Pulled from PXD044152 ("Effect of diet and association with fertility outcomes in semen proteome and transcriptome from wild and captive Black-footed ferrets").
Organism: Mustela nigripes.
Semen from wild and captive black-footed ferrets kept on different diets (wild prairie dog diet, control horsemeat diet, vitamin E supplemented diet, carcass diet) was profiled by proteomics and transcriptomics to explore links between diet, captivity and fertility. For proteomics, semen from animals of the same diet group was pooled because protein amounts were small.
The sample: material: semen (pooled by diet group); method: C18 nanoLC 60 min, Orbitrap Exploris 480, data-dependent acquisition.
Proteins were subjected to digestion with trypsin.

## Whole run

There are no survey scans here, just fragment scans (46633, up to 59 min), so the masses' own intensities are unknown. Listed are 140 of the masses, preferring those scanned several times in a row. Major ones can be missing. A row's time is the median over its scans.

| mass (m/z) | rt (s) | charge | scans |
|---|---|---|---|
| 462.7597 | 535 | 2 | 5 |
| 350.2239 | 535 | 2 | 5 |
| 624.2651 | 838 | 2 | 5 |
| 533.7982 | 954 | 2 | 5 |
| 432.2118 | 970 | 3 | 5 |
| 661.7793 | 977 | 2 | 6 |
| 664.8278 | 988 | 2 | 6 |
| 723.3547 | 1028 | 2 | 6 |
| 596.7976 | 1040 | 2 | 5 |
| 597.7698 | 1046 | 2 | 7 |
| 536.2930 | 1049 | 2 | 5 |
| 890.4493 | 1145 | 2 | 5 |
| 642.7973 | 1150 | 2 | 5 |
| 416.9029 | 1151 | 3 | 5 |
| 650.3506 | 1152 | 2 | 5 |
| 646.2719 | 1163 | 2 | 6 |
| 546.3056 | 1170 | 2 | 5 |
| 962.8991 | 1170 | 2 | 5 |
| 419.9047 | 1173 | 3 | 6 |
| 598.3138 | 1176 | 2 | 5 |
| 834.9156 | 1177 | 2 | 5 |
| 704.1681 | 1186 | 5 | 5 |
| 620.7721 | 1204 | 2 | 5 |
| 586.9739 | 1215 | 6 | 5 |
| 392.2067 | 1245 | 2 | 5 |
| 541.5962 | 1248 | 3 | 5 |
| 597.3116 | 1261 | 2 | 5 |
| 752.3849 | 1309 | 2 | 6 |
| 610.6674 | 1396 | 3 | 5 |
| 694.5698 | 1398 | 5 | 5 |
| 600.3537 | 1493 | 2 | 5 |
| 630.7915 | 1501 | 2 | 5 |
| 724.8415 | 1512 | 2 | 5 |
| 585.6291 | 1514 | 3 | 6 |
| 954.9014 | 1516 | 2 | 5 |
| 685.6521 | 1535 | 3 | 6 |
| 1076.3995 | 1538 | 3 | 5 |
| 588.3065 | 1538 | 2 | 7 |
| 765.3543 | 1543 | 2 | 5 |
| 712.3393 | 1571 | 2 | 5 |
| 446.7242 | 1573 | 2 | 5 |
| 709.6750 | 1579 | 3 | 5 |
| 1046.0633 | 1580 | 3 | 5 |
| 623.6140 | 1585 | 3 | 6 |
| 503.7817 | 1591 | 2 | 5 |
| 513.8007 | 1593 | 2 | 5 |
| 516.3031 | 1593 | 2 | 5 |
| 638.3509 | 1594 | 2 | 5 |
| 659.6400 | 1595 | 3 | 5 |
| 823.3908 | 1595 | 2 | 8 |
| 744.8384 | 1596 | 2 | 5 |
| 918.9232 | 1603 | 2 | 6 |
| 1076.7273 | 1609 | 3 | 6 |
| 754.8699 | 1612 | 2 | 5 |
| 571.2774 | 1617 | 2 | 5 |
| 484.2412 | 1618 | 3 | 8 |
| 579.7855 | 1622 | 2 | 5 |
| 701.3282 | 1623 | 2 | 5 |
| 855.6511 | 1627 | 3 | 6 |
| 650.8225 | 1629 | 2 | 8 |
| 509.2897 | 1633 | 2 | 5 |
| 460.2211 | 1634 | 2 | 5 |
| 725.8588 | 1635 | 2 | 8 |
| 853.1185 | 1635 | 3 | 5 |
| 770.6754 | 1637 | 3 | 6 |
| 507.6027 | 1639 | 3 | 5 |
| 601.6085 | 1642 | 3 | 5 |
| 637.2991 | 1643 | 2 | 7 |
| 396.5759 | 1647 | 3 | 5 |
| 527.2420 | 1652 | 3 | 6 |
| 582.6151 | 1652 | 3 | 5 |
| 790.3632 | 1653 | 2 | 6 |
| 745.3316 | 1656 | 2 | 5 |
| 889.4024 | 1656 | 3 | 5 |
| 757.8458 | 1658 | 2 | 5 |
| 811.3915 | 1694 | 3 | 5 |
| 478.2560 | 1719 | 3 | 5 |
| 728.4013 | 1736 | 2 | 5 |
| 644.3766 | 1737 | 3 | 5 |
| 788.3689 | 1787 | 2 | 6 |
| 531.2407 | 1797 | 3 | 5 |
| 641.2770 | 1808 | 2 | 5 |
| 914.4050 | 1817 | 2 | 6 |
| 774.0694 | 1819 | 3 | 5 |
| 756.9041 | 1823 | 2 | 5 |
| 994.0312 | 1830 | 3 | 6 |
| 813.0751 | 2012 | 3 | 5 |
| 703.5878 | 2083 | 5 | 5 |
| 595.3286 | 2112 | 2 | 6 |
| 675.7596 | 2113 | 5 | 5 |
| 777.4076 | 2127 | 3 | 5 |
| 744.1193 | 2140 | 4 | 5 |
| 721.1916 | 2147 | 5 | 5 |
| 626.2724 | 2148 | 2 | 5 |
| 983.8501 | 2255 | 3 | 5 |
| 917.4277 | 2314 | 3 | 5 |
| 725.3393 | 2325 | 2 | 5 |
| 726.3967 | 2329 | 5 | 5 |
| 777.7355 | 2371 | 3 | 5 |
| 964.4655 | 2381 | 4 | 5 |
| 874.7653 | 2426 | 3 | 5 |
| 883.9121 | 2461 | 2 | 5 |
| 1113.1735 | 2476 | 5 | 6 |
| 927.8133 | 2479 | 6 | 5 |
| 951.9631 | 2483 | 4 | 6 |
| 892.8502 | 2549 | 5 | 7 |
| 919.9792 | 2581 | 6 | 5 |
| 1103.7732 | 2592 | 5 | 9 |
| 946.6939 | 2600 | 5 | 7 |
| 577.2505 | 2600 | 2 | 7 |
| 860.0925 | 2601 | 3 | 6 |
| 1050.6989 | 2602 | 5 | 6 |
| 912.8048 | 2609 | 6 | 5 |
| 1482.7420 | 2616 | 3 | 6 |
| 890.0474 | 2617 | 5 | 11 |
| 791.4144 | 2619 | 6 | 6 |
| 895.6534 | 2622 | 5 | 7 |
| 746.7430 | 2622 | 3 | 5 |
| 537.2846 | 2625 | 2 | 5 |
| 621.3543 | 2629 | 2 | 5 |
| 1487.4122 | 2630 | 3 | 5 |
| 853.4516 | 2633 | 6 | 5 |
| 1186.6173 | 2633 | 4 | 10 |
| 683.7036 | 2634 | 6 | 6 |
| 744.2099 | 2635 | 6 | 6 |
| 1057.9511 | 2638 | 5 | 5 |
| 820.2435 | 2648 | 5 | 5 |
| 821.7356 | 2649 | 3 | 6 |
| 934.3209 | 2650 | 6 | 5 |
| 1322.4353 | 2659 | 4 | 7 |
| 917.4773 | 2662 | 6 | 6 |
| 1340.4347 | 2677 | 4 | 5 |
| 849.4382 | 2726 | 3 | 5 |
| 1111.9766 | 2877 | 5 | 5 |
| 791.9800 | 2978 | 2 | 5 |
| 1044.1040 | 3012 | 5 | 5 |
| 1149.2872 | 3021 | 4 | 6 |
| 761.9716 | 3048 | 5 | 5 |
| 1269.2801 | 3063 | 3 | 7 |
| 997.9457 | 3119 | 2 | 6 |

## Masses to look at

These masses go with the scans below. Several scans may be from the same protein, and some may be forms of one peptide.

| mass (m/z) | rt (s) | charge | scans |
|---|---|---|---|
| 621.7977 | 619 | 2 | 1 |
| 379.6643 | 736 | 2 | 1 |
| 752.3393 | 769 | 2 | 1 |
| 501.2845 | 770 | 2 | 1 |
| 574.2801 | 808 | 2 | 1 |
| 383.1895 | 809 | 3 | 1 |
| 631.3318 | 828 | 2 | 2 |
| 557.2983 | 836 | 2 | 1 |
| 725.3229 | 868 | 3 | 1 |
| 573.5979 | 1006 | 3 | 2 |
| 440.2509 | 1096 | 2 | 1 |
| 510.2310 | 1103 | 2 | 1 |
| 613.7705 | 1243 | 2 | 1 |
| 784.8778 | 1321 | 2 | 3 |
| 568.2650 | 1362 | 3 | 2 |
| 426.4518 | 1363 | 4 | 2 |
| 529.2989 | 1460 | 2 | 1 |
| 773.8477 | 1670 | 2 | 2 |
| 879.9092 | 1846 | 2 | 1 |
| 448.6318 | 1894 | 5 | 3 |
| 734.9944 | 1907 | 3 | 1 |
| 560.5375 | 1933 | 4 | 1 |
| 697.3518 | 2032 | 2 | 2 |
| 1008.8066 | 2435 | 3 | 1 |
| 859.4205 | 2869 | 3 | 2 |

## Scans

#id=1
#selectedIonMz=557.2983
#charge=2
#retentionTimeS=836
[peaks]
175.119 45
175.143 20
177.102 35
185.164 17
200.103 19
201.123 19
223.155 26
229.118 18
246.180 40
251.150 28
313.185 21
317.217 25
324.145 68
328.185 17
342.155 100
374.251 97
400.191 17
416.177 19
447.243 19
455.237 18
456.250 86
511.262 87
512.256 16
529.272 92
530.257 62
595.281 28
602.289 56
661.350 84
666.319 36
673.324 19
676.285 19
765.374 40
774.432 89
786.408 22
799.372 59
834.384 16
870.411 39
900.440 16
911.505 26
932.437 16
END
Peptide matches:
* EVVLAPGASDR	90%
Ions assigned: 175.12 y1 | 201.12 a2 | 229.12 b2 | 328.19 b3 | 602.29 y6 | 673.32 y7 | 786.41 y8
Likely co-fragmented peptide: GFHLTQDAVK, charge 2, m/z 558.30; its peaks: 246.18 y2 | 317.22 y3 | 342.16 b3 | 455.24 b4 | 661.35 y6 | 774.43 y7 | 799.37 b7 | 870.41 b8

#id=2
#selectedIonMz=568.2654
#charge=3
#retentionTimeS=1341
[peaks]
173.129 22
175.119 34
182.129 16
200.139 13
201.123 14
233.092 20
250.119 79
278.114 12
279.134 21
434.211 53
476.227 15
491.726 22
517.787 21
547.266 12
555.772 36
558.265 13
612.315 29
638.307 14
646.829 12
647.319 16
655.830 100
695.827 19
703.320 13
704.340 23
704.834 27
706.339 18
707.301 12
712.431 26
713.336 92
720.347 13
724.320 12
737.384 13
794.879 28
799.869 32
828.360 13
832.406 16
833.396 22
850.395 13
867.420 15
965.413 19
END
Peptide matches:
* NYDSLKDFEEMRR	99%
Ions assigned: 173.13 internal SL-CO | 175.12 y1 | 201.12 internal SL | 250.12 a2 | 278.11 b2 | 434.21 y6++ | 491.73 y7++ | 555.77 y8++ | 612.32 y9++ | 646.83 y10-H2O++ | 647.32 y10-NH3++ | 655.83 y10++ | 703.32 y5-NH3 | 704.34 y11-H2O++ | 704.83 y11-NH3++ | 720.35 y5 | 794.88 y12++ | 850.40 y6-NH3 | 867.42 y6 | 965.41 y7-NH3

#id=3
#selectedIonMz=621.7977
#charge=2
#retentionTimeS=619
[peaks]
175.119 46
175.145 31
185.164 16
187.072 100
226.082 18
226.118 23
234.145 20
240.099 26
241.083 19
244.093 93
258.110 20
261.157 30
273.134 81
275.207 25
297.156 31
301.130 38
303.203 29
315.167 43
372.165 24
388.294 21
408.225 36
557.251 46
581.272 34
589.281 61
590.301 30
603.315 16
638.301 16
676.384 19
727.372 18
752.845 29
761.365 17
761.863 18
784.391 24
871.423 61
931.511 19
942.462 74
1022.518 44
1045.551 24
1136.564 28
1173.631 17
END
Peptide matches:
* NWASGHDLQSK	99%
Ions assigned: 234.15 y2 | 273.13 a2 | 301.13 b2 | 372.17 b3 | 727.37 y6 | 784.39 y7 | 871.42 y8 | 942.46 y9

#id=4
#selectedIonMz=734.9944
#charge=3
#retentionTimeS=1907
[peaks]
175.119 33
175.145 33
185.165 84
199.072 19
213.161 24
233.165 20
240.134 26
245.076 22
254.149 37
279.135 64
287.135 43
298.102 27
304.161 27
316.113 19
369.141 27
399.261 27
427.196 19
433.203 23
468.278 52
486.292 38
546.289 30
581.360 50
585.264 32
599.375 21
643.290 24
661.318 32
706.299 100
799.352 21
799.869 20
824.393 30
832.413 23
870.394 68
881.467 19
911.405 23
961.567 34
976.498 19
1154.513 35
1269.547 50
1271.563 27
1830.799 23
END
Peptide matches:
* EDAAAFAEKN(deam)GWSYDIEER as its M+1 isotope	90%
Ions assigned: 175.12 y1 | 245.08 b2 | 287.14 y2-NH3 | 298.10 b3-H2O | 304.16 y2 | 316.11 b3 | 369.14 b4-H2O | 433.20 y3 | 546.29 y4 | 661.32 y5 | 799.35 y13++ | 824.39 y6 | 911.41 y7 | 1154.51 y9 | 1269.55 y10

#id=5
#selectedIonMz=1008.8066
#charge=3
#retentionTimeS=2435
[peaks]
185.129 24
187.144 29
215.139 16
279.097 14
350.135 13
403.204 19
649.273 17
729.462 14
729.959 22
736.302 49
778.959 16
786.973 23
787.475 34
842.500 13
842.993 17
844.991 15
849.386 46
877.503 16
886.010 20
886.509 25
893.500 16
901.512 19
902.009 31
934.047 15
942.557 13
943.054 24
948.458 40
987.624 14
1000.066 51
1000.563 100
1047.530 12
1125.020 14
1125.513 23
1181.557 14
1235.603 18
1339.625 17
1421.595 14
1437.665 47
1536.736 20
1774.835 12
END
Peptide matches:
* ALYDAELSQMQTHVSDTSVVLSMDNNR	99%
Ions assigned: 185.13 b2 | 350.14 internal YDA | 403.20 y3 | 649.27 y5 | 736.30 y6 | 849.39 y7 | 948.46 y8 | 1047.53 y9 | 1125.02 y20++ | 1125.51 y20++ 13C | 1181.56 y21++ | 1235.60 y11 | 1437.67 y13 | 1536.74 y14 | 1774.84 y16

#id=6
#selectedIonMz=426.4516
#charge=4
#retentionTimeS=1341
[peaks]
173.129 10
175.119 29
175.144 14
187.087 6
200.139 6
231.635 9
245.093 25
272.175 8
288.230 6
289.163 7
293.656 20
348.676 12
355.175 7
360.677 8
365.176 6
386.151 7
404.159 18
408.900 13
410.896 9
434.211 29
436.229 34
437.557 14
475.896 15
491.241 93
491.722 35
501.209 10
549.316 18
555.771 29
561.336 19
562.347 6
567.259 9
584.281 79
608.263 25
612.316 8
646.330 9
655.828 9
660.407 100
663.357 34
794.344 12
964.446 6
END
Same neutral mass as scan 2, in a different charge state and at about the same time. Recurring here: scan 2's y1, y6++, y7++, y8++, y9++ and y10++.
Peptide matches:
* NYDSLKDFEEMRR	99%
Ions assigned: 175.12 y1 | 231.64 y3++ | 360.68 y5++ | 434.21 y6++ | 437.56 y10+++ | 475.90 y11+++ | 491.72 y7++ | 555.77 y8++ | 612.32 y9++ | 655.83 y10++ | 964.45 y7-H2O

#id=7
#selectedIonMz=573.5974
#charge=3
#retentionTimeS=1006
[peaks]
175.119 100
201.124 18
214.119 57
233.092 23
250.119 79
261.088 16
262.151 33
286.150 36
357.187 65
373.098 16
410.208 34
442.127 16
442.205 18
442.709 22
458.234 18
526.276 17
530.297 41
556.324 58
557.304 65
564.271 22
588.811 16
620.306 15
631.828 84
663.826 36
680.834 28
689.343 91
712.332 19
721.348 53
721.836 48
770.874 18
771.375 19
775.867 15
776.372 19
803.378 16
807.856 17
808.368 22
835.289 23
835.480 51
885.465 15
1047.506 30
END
Relative to scan 6, this peptide measures about 15.99 Da heavier. Recurring here: scan 6's y1. Shifted by that mass, divided by the ion's charge: scan 6's y6++ to 442.21, y9++ to 620.31, y10++ to 663.83.
Peptide matches:
* NYDSLKDFEEM(ox)RR	90%
Ions assigned: 175.12 y1 | 250.12 a2 | 261.09 b2-NH3 | 410.21 y6-CH4SO++ | 442.21 y6++ | 620.31 y9++ | 631.83 y10-CH4SO++ | 663.83 y10++ | 712.33 y11-H2O++ | 721.35 b6

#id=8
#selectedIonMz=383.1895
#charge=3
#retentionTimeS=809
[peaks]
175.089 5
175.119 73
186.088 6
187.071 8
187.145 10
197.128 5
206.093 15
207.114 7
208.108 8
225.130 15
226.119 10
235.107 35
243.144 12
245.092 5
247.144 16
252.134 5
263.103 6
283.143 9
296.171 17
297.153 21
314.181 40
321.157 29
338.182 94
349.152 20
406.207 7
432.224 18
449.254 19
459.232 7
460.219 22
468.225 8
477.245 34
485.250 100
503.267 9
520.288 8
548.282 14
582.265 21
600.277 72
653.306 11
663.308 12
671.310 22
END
Peptide matches:
* KNAYADFYR	99%
Ions assigned: 175.12 y1 | 186.09 internal NA | 187.07 internal AD | 207.11 internal AY-CO | 226.12 b2-NH3 | 235.11 internal AY | 243.14 b2 | 263.10 internal DF | 296.17 b3-H2O | 297.15 b3-NH3 | 314.18 b3 | 321.16 y2-NH3 | 338.18 y2 | 349.15 internal NAY | 449.25 a4 | 459.23 b4-H2O | 460.22 b4-NH3 | 468.23 y3-NH3 | 477.25 b4 | 485.25 y3 | 520.29 a5 | 548.28 b5 | 582.27 y4-H2O | 600.28 y4 | 653.31 y5-H2O | 663.31 b6 | 671.31 y5

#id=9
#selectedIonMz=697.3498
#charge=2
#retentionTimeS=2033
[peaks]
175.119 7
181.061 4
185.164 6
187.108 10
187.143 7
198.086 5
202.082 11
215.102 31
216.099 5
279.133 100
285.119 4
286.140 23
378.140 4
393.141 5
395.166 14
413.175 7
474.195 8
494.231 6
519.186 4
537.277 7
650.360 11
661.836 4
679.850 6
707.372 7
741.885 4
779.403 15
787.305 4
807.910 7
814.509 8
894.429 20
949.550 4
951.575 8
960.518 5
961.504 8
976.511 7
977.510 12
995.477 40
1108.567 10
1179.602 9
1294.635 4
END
Peptide matches:
* VDALTDEINFTR	99%
Ions assigned: 175.12 y1 | 187.11 a2 | 215.10 b2 | 286.14 b3 | 537.28 y4 | 650.36 y5 | 779.40 y6 | 894.43 y7 | 995.48 y8 | 1108.57 y9 | 1179.60 y10 | 1294.64 y11

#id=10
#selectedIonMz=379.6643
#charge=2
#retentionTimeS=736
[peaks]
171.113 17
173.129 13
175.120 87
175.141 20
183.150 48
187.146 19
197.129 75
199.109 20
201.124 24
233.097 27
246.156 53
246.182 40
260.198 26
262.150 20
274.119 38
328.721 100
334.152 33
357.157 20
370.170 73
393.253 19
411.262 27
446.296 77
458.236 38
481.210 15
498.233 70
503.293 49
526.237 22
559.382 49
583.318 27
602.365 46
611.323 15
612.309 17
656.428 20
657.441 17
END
Peptide matches: unidentified

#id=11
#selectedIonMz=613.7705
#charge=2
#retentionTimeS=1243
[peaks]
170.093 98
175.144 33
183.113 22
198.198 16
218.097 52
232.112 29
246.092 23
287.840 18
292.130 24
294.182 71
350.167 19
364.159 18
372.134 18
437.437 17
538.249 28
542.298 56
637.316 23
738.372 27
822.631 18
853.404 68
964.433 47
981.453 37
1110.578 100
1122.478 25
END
Peptide matches:
* NMQDTVEDFK	99%
Ions assigned: 218.10 a2 | 246.09 b2 | 294.18 y2 | 538.25 y4 | 637.32 y5 | 738.37 y6 | 853.40 y7 | 964.43 y8-NH3 | 981.45 y8

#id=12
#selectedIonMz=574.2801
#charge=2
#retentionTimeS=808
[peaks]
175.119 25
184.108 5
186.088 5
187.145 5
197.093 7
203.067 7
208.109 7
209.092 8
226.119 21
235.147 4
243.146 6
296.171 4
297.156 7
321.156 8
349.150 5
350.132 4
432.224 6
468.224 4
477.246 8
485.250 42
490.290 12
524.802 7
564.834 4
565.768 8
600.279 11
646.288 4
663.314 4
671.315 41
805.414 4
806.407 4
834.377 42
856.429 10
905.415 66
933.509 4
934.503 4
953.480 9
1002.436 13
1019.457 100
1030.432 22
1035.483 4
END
The same neutral mass as scan 8, at another charge and at about the same time. Recurring here: scan 8's b2, b4, b6, y1, y3, y4 and y5.
Peptide matches:
* KNAYADFYR	99%
Ions assigned: 175.12 y1 | 186.09 internal NA | 226.12 b2-NH3 | 243.15 b2 | 296.17 b3-H2O | 297.16 b3-NH3 | 321.16 y2-NH3 | 349.15 internal NAY | 350.13 internal YAD | 468.22 y3-NH3 | 477.25 b4 | 485.25 y3 | 565.77 prec-NH3++ | 600.28 y4 | 646.29 b6-NH3 | 663.31 b6 | 671.32 y5 | 834.38 y6 | 905.42 y7 | 1002.44 y8-NH3 | 1019.46 y8

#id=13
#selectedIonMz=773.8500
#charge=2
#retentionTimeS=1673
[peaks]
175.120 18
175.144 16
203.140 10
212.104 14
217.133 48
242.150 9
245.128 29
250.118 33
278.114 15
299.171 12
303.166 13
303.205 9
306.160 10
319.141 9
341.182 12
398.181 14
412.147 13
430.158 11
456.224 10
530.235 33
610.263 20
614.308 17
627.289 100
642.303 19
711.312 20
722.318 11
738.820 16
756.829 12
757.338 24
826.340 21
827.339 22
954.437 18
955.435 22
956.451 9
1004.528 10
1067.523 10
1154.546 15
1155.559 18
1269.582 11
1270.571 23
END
Peptide matches:
* NYDSLKDFEEMR	90%
Ions assigned: 175.12 y1 | 250.12 a2 | 278.11 b2 | 306.16 y2 | 711.31 y5 | 826.34 y6 | 827.34 y6 13C | 954.44 y7 | 1067.52 y8 | 1154.55 y9 | 1155.56 y9 13C | 1269.58 y10

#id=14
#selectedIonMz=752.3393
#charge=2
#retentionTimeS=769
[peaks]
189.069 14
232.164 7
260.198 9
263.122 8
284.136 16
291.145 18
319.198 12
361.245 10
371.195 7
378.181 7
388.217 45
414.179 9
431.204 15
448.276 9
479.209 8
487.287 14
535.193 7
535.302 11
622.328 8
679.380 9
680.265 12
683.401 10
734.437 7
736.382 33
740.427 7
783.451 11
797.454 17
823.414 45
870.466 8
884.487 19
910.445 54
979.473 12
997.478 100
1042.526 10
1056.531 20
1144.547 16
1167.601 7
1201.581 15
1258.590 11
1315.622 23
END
Peptide matches:
* GMGGGFSSSGGSSSTIK	99%
Ions assigned: 189.07 b2 | 260.20 y2 | 361.25 y3 | 448.28 y4 | 736.38 y8 | 823.41 y9 | 910.45 y10 | 979.47 y11-H2O | 997.48 y11 | 1144.55 y12 | 1258.59 y14 | 1315.62 y15

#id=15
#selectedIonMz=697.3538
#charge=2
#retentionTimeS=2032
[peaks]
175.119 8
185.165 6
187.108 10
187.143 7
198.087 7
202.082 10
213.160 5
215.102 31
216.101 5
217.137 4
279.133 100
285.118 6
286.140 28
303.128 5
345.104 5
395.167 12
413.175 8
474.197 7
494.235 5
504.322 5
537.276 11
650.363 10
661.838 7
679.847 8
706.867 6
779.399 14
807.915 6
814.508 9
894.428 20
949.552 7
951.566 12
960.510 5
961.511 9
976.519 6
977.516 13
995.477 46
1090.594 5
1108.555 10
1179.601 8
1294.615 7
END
The same precursor as scan 9 and at about the same time. The peaks in common include scan 9's y4, y5, y6, y7, y8, y9, y10 and y11.
Peptide matches:
* VDALTDEINFTR	99%
Ions assigned: 175.12 y1 | 187.11 a2 | 215.10 b2 | 286.14 b3 | 537.28 y4 | 650.36 y5 | 779.40 y6 | 894.43 y7 | 995.48 y8 | 1108.56 y9 | 1179.60 y10 | 1294.62 y11

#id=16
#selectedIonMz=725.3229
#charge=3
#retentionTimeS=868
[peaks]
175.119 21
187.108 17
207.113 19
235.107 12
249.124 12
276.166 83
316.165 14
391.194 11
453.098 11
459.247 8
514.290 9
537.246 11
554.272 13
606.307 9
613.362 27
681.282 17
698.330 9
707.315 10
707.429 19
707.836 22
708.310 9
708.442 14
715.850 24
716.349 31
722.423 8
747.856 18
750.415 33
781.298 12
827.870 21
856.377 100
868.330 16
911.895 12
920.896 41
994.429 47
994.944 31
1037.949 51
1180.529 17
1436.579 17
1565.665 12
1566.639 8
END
Peptide matches:
* VSFEGC(cam)TGRPGTAYNADDTR	99%
Ions assigned: 175.12 y1 | 187.11 b2 | 207.11 internal SF-CO | 235.11 internal SF | 276.17 y2 | 316.17 b3-H2O | 391.19 y3 | 537.25 b10-H2O++ | 747.86 y14++ | 827.87 y15++ | 856.38 y16++ | 911.90 y17-H2O++ | 920.90 y17++ | 994.43 b9 | 1037.95 y19++ | 1180.53 y11

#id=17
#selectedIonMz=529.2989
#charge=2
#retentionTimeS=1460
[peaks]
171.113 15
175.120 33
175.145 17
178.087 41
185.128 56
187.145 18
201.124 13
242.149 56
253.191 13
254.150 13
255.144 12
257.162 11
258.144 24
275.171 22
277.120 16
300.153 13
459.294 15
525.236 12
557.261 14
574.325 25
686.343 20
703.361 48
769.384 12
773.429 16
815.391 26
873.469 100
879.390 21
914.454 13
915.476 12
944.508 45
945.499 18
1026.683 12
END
Peptide matches:
* LAGLEDALQK	99%
Ions assigned: 171.11 internal GL | 185.13 b2 | 242.15 b3 | 257.16 y2-H2O | 258.14 y2-NH3 | 275.17 y2 | 300.15 internal GLE | 459.29 y4 | 574.33 y5 | 686.34 y6-NH3 | 703.36 y6 | 873.47 y8 | 944.51 y9

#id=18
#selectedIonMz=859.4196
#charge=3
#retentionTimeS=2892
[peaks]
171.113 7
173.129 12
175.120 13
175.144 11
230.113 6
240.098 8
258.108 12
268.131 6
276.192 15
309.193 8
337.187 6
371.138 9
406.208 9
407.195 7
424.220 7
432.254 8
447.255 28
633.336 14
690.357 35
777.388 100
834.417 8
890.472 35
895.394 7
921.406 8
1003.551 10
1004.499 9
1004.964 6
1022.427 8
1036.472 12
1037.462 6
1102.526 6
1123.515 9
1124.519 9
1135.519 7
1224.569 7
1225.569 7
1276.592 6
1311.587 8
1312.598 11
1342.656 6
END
Peptide matches:
* QEYVLNESGRIYYGTEAQIGER as its M+1 isotope	40%
* none of these	60%
Ions assigned: 175.12 y1 | 230.11 a2 | 240.10 b2-H2O | 258.11 b2 | 337.19 y6++ | 633.34 b5

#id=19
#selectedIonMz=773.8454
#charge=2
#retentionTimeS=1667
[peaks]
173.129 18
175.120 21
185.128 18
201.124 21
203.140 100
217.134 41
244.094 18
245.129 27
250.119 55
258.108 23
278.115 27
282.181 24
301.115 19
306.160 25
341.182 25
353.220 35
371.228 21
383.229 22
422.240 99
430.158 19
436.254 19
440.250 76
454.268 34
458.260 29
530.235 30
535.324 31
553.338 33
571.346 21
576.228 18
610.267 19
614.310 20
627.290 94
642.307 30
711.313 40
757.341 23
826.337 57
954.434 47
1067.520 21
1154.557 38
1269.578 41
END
Same precursor as scan 13 and at about the same time. Recurring here: that scan's y1, y2, y5, y6, y7, y8, y9 and y10.
Peptide matches:
* NYDSLKDFEEMR	99%
Ions assigned: 175.12 y1 | 250.12 a2 | 278.12 b2 | 306.16 y2 | 576.23 b5-NH3 | 711.31 y5 | 826.34 y6 | 954.43 y7 | 1067.52 y8 | 1154.56 y9 | 1269.58 y10

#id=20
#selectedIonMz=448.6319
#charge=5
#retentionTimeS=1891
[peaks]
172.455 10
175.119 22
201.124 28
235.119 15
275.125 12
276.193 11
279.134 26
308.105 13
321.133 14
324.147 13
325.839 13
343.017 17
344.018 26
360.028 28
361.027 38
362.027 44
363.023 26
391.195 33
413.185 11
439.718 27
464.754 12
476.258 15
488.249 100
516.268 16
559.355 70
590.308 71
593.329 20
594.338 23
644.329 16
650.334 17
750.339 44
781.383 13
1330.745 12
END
Peptide matches:
* WHLGVGPEGAFLPPHQGFHR	90%
Ions assigned: 175.12 y1 | 324.15 b2 | 325.84 y8+++ | 391.20 y6++ | 439.72 y7++ | 488.25 y8++ | 516.27 y4 | 593.33 b5 | 644.33 y5 | 650.33 b6 | 781.38 y6

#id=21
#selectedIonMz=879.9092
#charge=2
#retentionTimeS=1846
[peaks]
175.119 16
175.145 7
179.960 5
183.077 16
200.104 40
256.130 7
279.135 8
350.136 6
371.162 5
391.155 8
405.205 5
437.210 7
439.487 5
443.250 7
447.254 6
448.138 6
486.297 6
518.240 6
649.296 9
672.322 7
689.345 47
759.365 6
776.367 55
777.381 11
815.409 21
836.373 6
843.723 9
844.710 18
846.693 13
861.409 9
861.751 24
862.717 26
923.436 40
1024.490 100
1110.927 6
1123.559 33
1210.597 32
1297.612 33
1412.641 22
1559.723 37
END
Peptide matches:
* AQFDSSVTFSPSQMAR	99%
Ions assigned: 175.12 y1 | 183.08 b2-NH3 | 200.10 b2 | 350.14 internal FDS | 672.32 y6-NH3 | 689.35 y6 | 776.37 y7 | 836.37 b8 | 923.44 y8 | 1024.49 y9 | 1123.56 y10 | 1210.60 y11 | 1297.61 y12 | 1412.64 y13 | 1559.72 y14

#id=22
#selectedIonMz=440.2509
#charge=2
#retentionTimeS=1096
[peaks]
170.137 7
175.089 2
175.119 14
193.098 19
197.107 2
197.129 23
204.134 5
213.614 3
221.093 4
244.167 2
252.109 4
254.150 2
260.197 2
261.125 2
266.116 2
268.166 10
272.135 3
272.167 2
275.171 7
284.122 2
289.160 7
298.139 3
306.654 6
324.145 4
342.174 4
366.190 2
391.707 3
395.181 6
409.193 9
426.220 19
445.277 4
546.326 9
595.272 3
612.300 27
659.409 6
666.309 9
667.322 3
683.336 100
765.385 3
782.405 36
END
Peptide matches:
* GYLTGIAGK	90%
Ions assigned: 193.10 a2 | 204.13 y2 | 221.09 b2 | 275.17 y3 | 445.28 y5 | 546.33 y6 | 659.41 y7

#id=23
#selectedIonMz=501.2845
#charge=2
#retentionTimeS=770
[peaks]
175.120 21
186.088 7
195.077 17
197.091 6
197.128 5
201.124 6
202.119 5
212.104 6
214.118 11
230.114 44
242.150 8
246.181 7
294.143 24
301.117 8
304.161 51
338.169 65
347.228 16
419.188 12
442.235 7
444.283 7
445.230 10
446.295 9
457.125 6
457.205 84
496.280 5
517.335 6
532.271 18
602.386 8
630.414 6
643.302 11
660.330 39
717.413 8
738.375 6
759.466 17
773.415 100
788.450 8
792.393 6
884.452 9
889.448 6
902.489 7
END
Peptide matches:
* VNADGVVTVK	99%
Ions assigned: 197.09 b2-NH3 | 214.12 b2 | 246.18 y2 | 347.23 y3 | 446.30 y4 | 457.21 b5 | 602.39 y6 | 717.41 y7 | 738.38 b8-H2O | 788.45 y8 | 902.49 y9

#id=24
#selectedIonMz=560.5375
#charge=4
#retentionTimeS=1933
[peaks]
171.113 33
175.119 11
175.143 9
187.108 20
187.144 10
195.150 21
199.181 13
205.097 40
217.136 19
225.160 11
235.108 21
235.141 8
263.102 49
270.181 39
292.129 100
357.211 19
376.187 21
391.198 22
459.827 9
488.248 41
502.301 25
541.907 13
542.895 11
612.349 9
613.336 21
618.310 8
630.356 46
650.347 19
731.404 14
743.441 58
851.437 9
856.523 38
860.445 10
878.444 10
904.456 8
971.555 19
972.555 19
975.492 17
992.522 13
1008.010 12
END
The same neutral mass as scan 20, in a different charge state. Recurring here: that scan's b6, y1, y6++ and y8++.
Peptide matches:
* WHLGVGPEGAFLPPHQGFHR	90%
Ions assigned: 175.12 y1 | 391.20 y6++ | 488.25 y8++ | 650.35 b6 | 878.44 y7 | 975.49 y8

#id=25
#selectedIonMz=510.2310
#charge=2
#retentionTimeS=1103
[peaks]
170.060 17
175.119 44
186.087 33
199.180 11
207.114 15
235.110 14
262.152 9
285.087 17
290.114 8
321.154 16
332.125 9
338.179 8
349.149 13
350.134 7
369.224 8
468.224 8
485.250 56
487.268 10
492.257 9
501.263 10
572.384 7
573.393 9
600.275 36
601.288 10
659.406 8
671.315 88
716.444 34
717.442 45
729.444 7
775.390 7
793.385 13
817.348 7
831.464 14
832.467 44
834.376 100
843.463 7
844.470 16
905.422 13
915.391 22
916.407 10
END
Relative to scan 12, this peptide measures about 128.10 Da lighter. Shared peaks include that scan's y1, y3, y4, y5, y6 and y7. Shifted by that mass: that scan's b4 to 349.15 (b3 here).
Peptide matches:
* NAYADFYR	99%
Ions assigned: 175.12 y1 | 186.09 b2 | 207.11 internal AY-CO | 235.11 internal AY | 321.15 a3 | 332.13 b3-NH3 | 338.18 y2 | 349.15 b3 | 350.13 internal YAD | 468.22 y3-NH3 | 485.25 y3 | 600.28 y4 | 671.32 y5 | 817.35 y6-NH3 | 834.38 y6 | 905.42 y7

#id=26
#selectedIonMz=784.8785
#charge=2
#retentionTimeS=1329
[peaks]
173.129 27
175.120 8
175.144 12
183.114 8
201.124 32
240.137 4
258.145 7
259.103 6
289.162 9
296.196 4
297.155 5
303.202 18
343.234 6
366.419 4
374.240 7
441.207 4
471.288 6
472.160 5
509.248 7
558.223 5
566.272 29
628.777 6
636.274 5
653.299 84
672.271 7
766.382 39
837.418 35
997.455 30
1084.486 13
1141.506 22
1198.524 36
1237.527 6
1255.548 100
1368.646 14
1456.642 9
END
Peptide matches:
* ISIGGGSC(cam)AISGGYGGR	99%
Ions assigned: 173.13 a2 | 175.12 y1 | 183.11 b2-H2O | 201.12 b2 | 258.15 internal SIG | 259.10 internal GGGS | 289.16 y3 | 296.20 b3-H2O | 509.25 y5 | 566.27 y6 | 636.27 y7-NH3 | 653.30 y7 | 766.38 y8 | 837.42 y9 | 997.46 y10 | 1084.49 y11 | 1141.51 y12 | 1198.52 y13 | 1237.53 y14-H2O | 1255.55 y14 | 1368.65 y15

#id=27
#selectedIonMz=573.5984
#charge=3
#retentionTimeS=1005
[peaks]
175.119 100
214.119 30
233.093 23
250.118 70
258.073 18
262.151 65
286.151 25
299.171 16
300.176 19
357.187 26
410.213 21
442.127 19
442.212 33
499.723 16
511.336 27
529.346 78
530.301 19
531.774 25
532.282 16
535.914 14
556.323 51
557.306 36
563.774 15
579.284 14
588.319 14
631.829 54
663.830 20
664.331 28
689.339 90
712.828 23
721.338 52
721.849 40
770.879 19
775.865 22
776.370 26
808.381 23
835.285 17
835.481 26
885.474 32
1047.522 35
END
Same precursor as scan 7 and at about the same time. The peaks in common include that scan's y1, y6++ and y10++.
Peptide matches:
* NYDSLKDFEEM(ox)RR	90%
Ions assigned: 175.12 y1 | 250.12 a2 | 410.21 y6-CH4SO++ | 442.21 y6++ | 499.72 y7++ | 531.77 y8-CH4SO++ | 563.77 y8++ | 631.83 y10-CH4SO++ | 663.83 y10++ | 664.33 y10++ 13C | 712.83 y11-NH3++

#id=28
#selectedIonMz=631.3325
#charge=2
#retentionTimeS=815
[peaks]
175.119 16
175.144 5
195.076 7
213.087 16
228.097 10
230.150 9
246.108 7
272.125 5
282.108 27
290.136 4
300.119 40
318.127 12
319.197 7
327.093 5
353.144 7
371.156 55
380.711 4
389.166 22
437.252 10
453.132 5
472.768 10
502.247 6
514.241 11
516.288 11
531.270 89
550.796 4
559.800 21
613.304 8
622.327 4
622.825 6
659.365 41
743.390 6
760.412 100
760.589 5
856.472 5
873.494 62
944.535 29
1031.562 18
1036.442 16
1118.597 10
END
Peptide matches:
* (ac)-TSSALTKPQMR	99%
Ions assigned: 175.12 y1 | 213.09 b2-H2O | 228.10 internal SSA-H2O | 230.15 internal TK | 246.11 internal SSA | 290.14 a3 | 300.12 b3-H2O | 318.13 b3 | 371.16 b4-H2O | 380.71 y6++ | 389.17 b4 | 437.25 y7++ | 472.77 y8++ | 502.25 b5 | 514.24 y4-NH3 | 516.29 y9++ | 531.27 y4 | 550.80 y10-H2O++ | 559.80 y10++ | 622.33 prec-H2O++ | 622.83 prec-NH3++ | 659.37 y5 | 743.39 y6-NH3 | 760.41 y6 | 856.47 y7-NH3 | 873.49 y7 | 944.54 y8 | 1031.56 y9 | 1118.60 y10

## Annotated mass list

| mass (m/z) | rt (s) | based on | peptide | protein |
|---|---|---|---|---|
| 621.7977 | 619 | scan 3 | NWASGHDLQSK | NDUFA7 |
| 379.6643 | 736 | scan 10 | unknown | - |
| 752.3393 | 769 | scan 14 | GMGGGFSSSGGSSSTIK | Keratin, type II cytoskeletal 6A (A0A8U0UWM2) (or a close relative) |
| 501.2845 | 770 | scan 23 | VNADGVVTVK | CDH1 |
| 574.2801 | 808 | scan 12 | KNAYADFYR | Cytochrome c oxidase subunit 6C (G9L0C4) |
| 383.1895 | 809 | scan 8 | KNAYADFYR | Cytochrome c oxidase subunit 6C (G9L0C4) |
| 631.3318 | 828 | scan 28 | (ac)-TSSALTKPQMR | Cytochrome c oxidase subunit 6C (G9L0C4) |
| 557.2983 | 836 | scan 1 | EVVLAPGASDR | TGM1 |
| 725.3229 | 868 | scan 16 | VSFEGC(cam)TGRPGTAYNADDTR | CDH1 |
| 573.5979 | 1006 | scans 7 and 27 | NYDSLKDFEEM(ox)RR | Cytochrome c oxidase subunit 6C (G9L0C4) |
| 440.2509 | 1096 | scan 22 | GYLTGIAGK | ARSA |
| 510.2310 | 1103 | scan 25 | NAYADFYR | Cytochrome c oxidase subunit 6C (G9L0C4) |
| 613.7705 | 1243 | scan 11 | NMQDTVEDFK | Keratin, type II cytoskeletal 6A (A0A8U0UWM2) (or a close relative) |
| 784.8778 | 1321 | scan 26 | ISIGGGSC(cam)AISGGYGGR | Keratin, type II cytoskeletal 6A (A0A8U0UWM2) (or a close relative) |
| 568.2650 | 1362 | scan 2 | NYDSLKDFEEMRR | Cytochrome c oxidase subunit 6C (G9L0C4) |
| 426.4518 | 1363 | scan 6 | NYDSLKDFEEMRR | Cytochrome c oxidase subunit 6C (G9L0C4) |
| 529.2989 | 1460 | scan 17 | LAGLEDALQK | Keratin, type II cytoskeletal 6A (A0A8U0UWM2) (or a close relative) |
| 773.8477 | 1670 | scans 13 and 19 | NYDSLKDFEEMR | Cytochrome c oxidase subunit 6C (G9L0C4) |
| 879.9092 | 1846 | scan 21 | AQFDSSVTFSPSQMAR | ARSA |
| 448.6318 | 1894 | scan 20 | WHLGVGPEGAFLPPHQGFHR | ARSA |
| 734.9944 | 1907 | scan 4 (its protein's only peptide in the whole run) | EDAAAFAEKN(deam)GWSYDIEER as its M+1 isotope | NDUFS4 (rests on one peptide) |
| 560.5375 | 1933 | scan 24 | WHLGVGPEGAFLPPHQGFHR | ARSA |
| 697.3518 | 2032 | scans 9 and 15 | VDALTDEINFTR | Keratin, type II cytoskeletal 6A (A0A8U0UWM2) (or a close relative) |
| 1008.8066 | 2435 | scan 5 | ALYDAELSQMQTHVSDTSVVLSMDNNR | Keratin, type II cytoskeletal 6A (A0A8U0UWM2) (or a close relative) |
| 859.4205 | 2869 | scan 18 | QEYVLNESGRIYYGTEAQIGER as its M+1 isotope (only a guess) | TGM1, if the peptide is right |

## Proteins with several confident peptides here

- Scans 2, 6, 7, 8, 12, 13, 19, 25, 27 and 28: 5 peptides of Cytochrome c oxidase subunit 6C (G9L0C4, Mustela putorius). These scans cover residues 2-12 and 52-73 of its 80 residues.
- Scans 5, 9, 11, 14, 15, 17 and 26: 6 peptides of Keratin, type II cytoskeletal 6A (LOC101682036, A0A8U0UWM2, Mustela putorius). These scans cover residues 69-85, 241-250, 288-326, 427-436 and 540-556 of its 570 residues.
- Scans 16 and 23: 2 peptides of Cadherin-1 (CDH1, M3Y6Q2, Mustela putorius). These scans cover residues 55-74 and 77-86 of its 885 residues.
- Scans 20, 21, 22 and 24: 3 peptides of Arylsulfatase A (ARSA, M3XS82, Mustela putorius). These scans cover residues 115-143 and 464-479 of its 507 residues.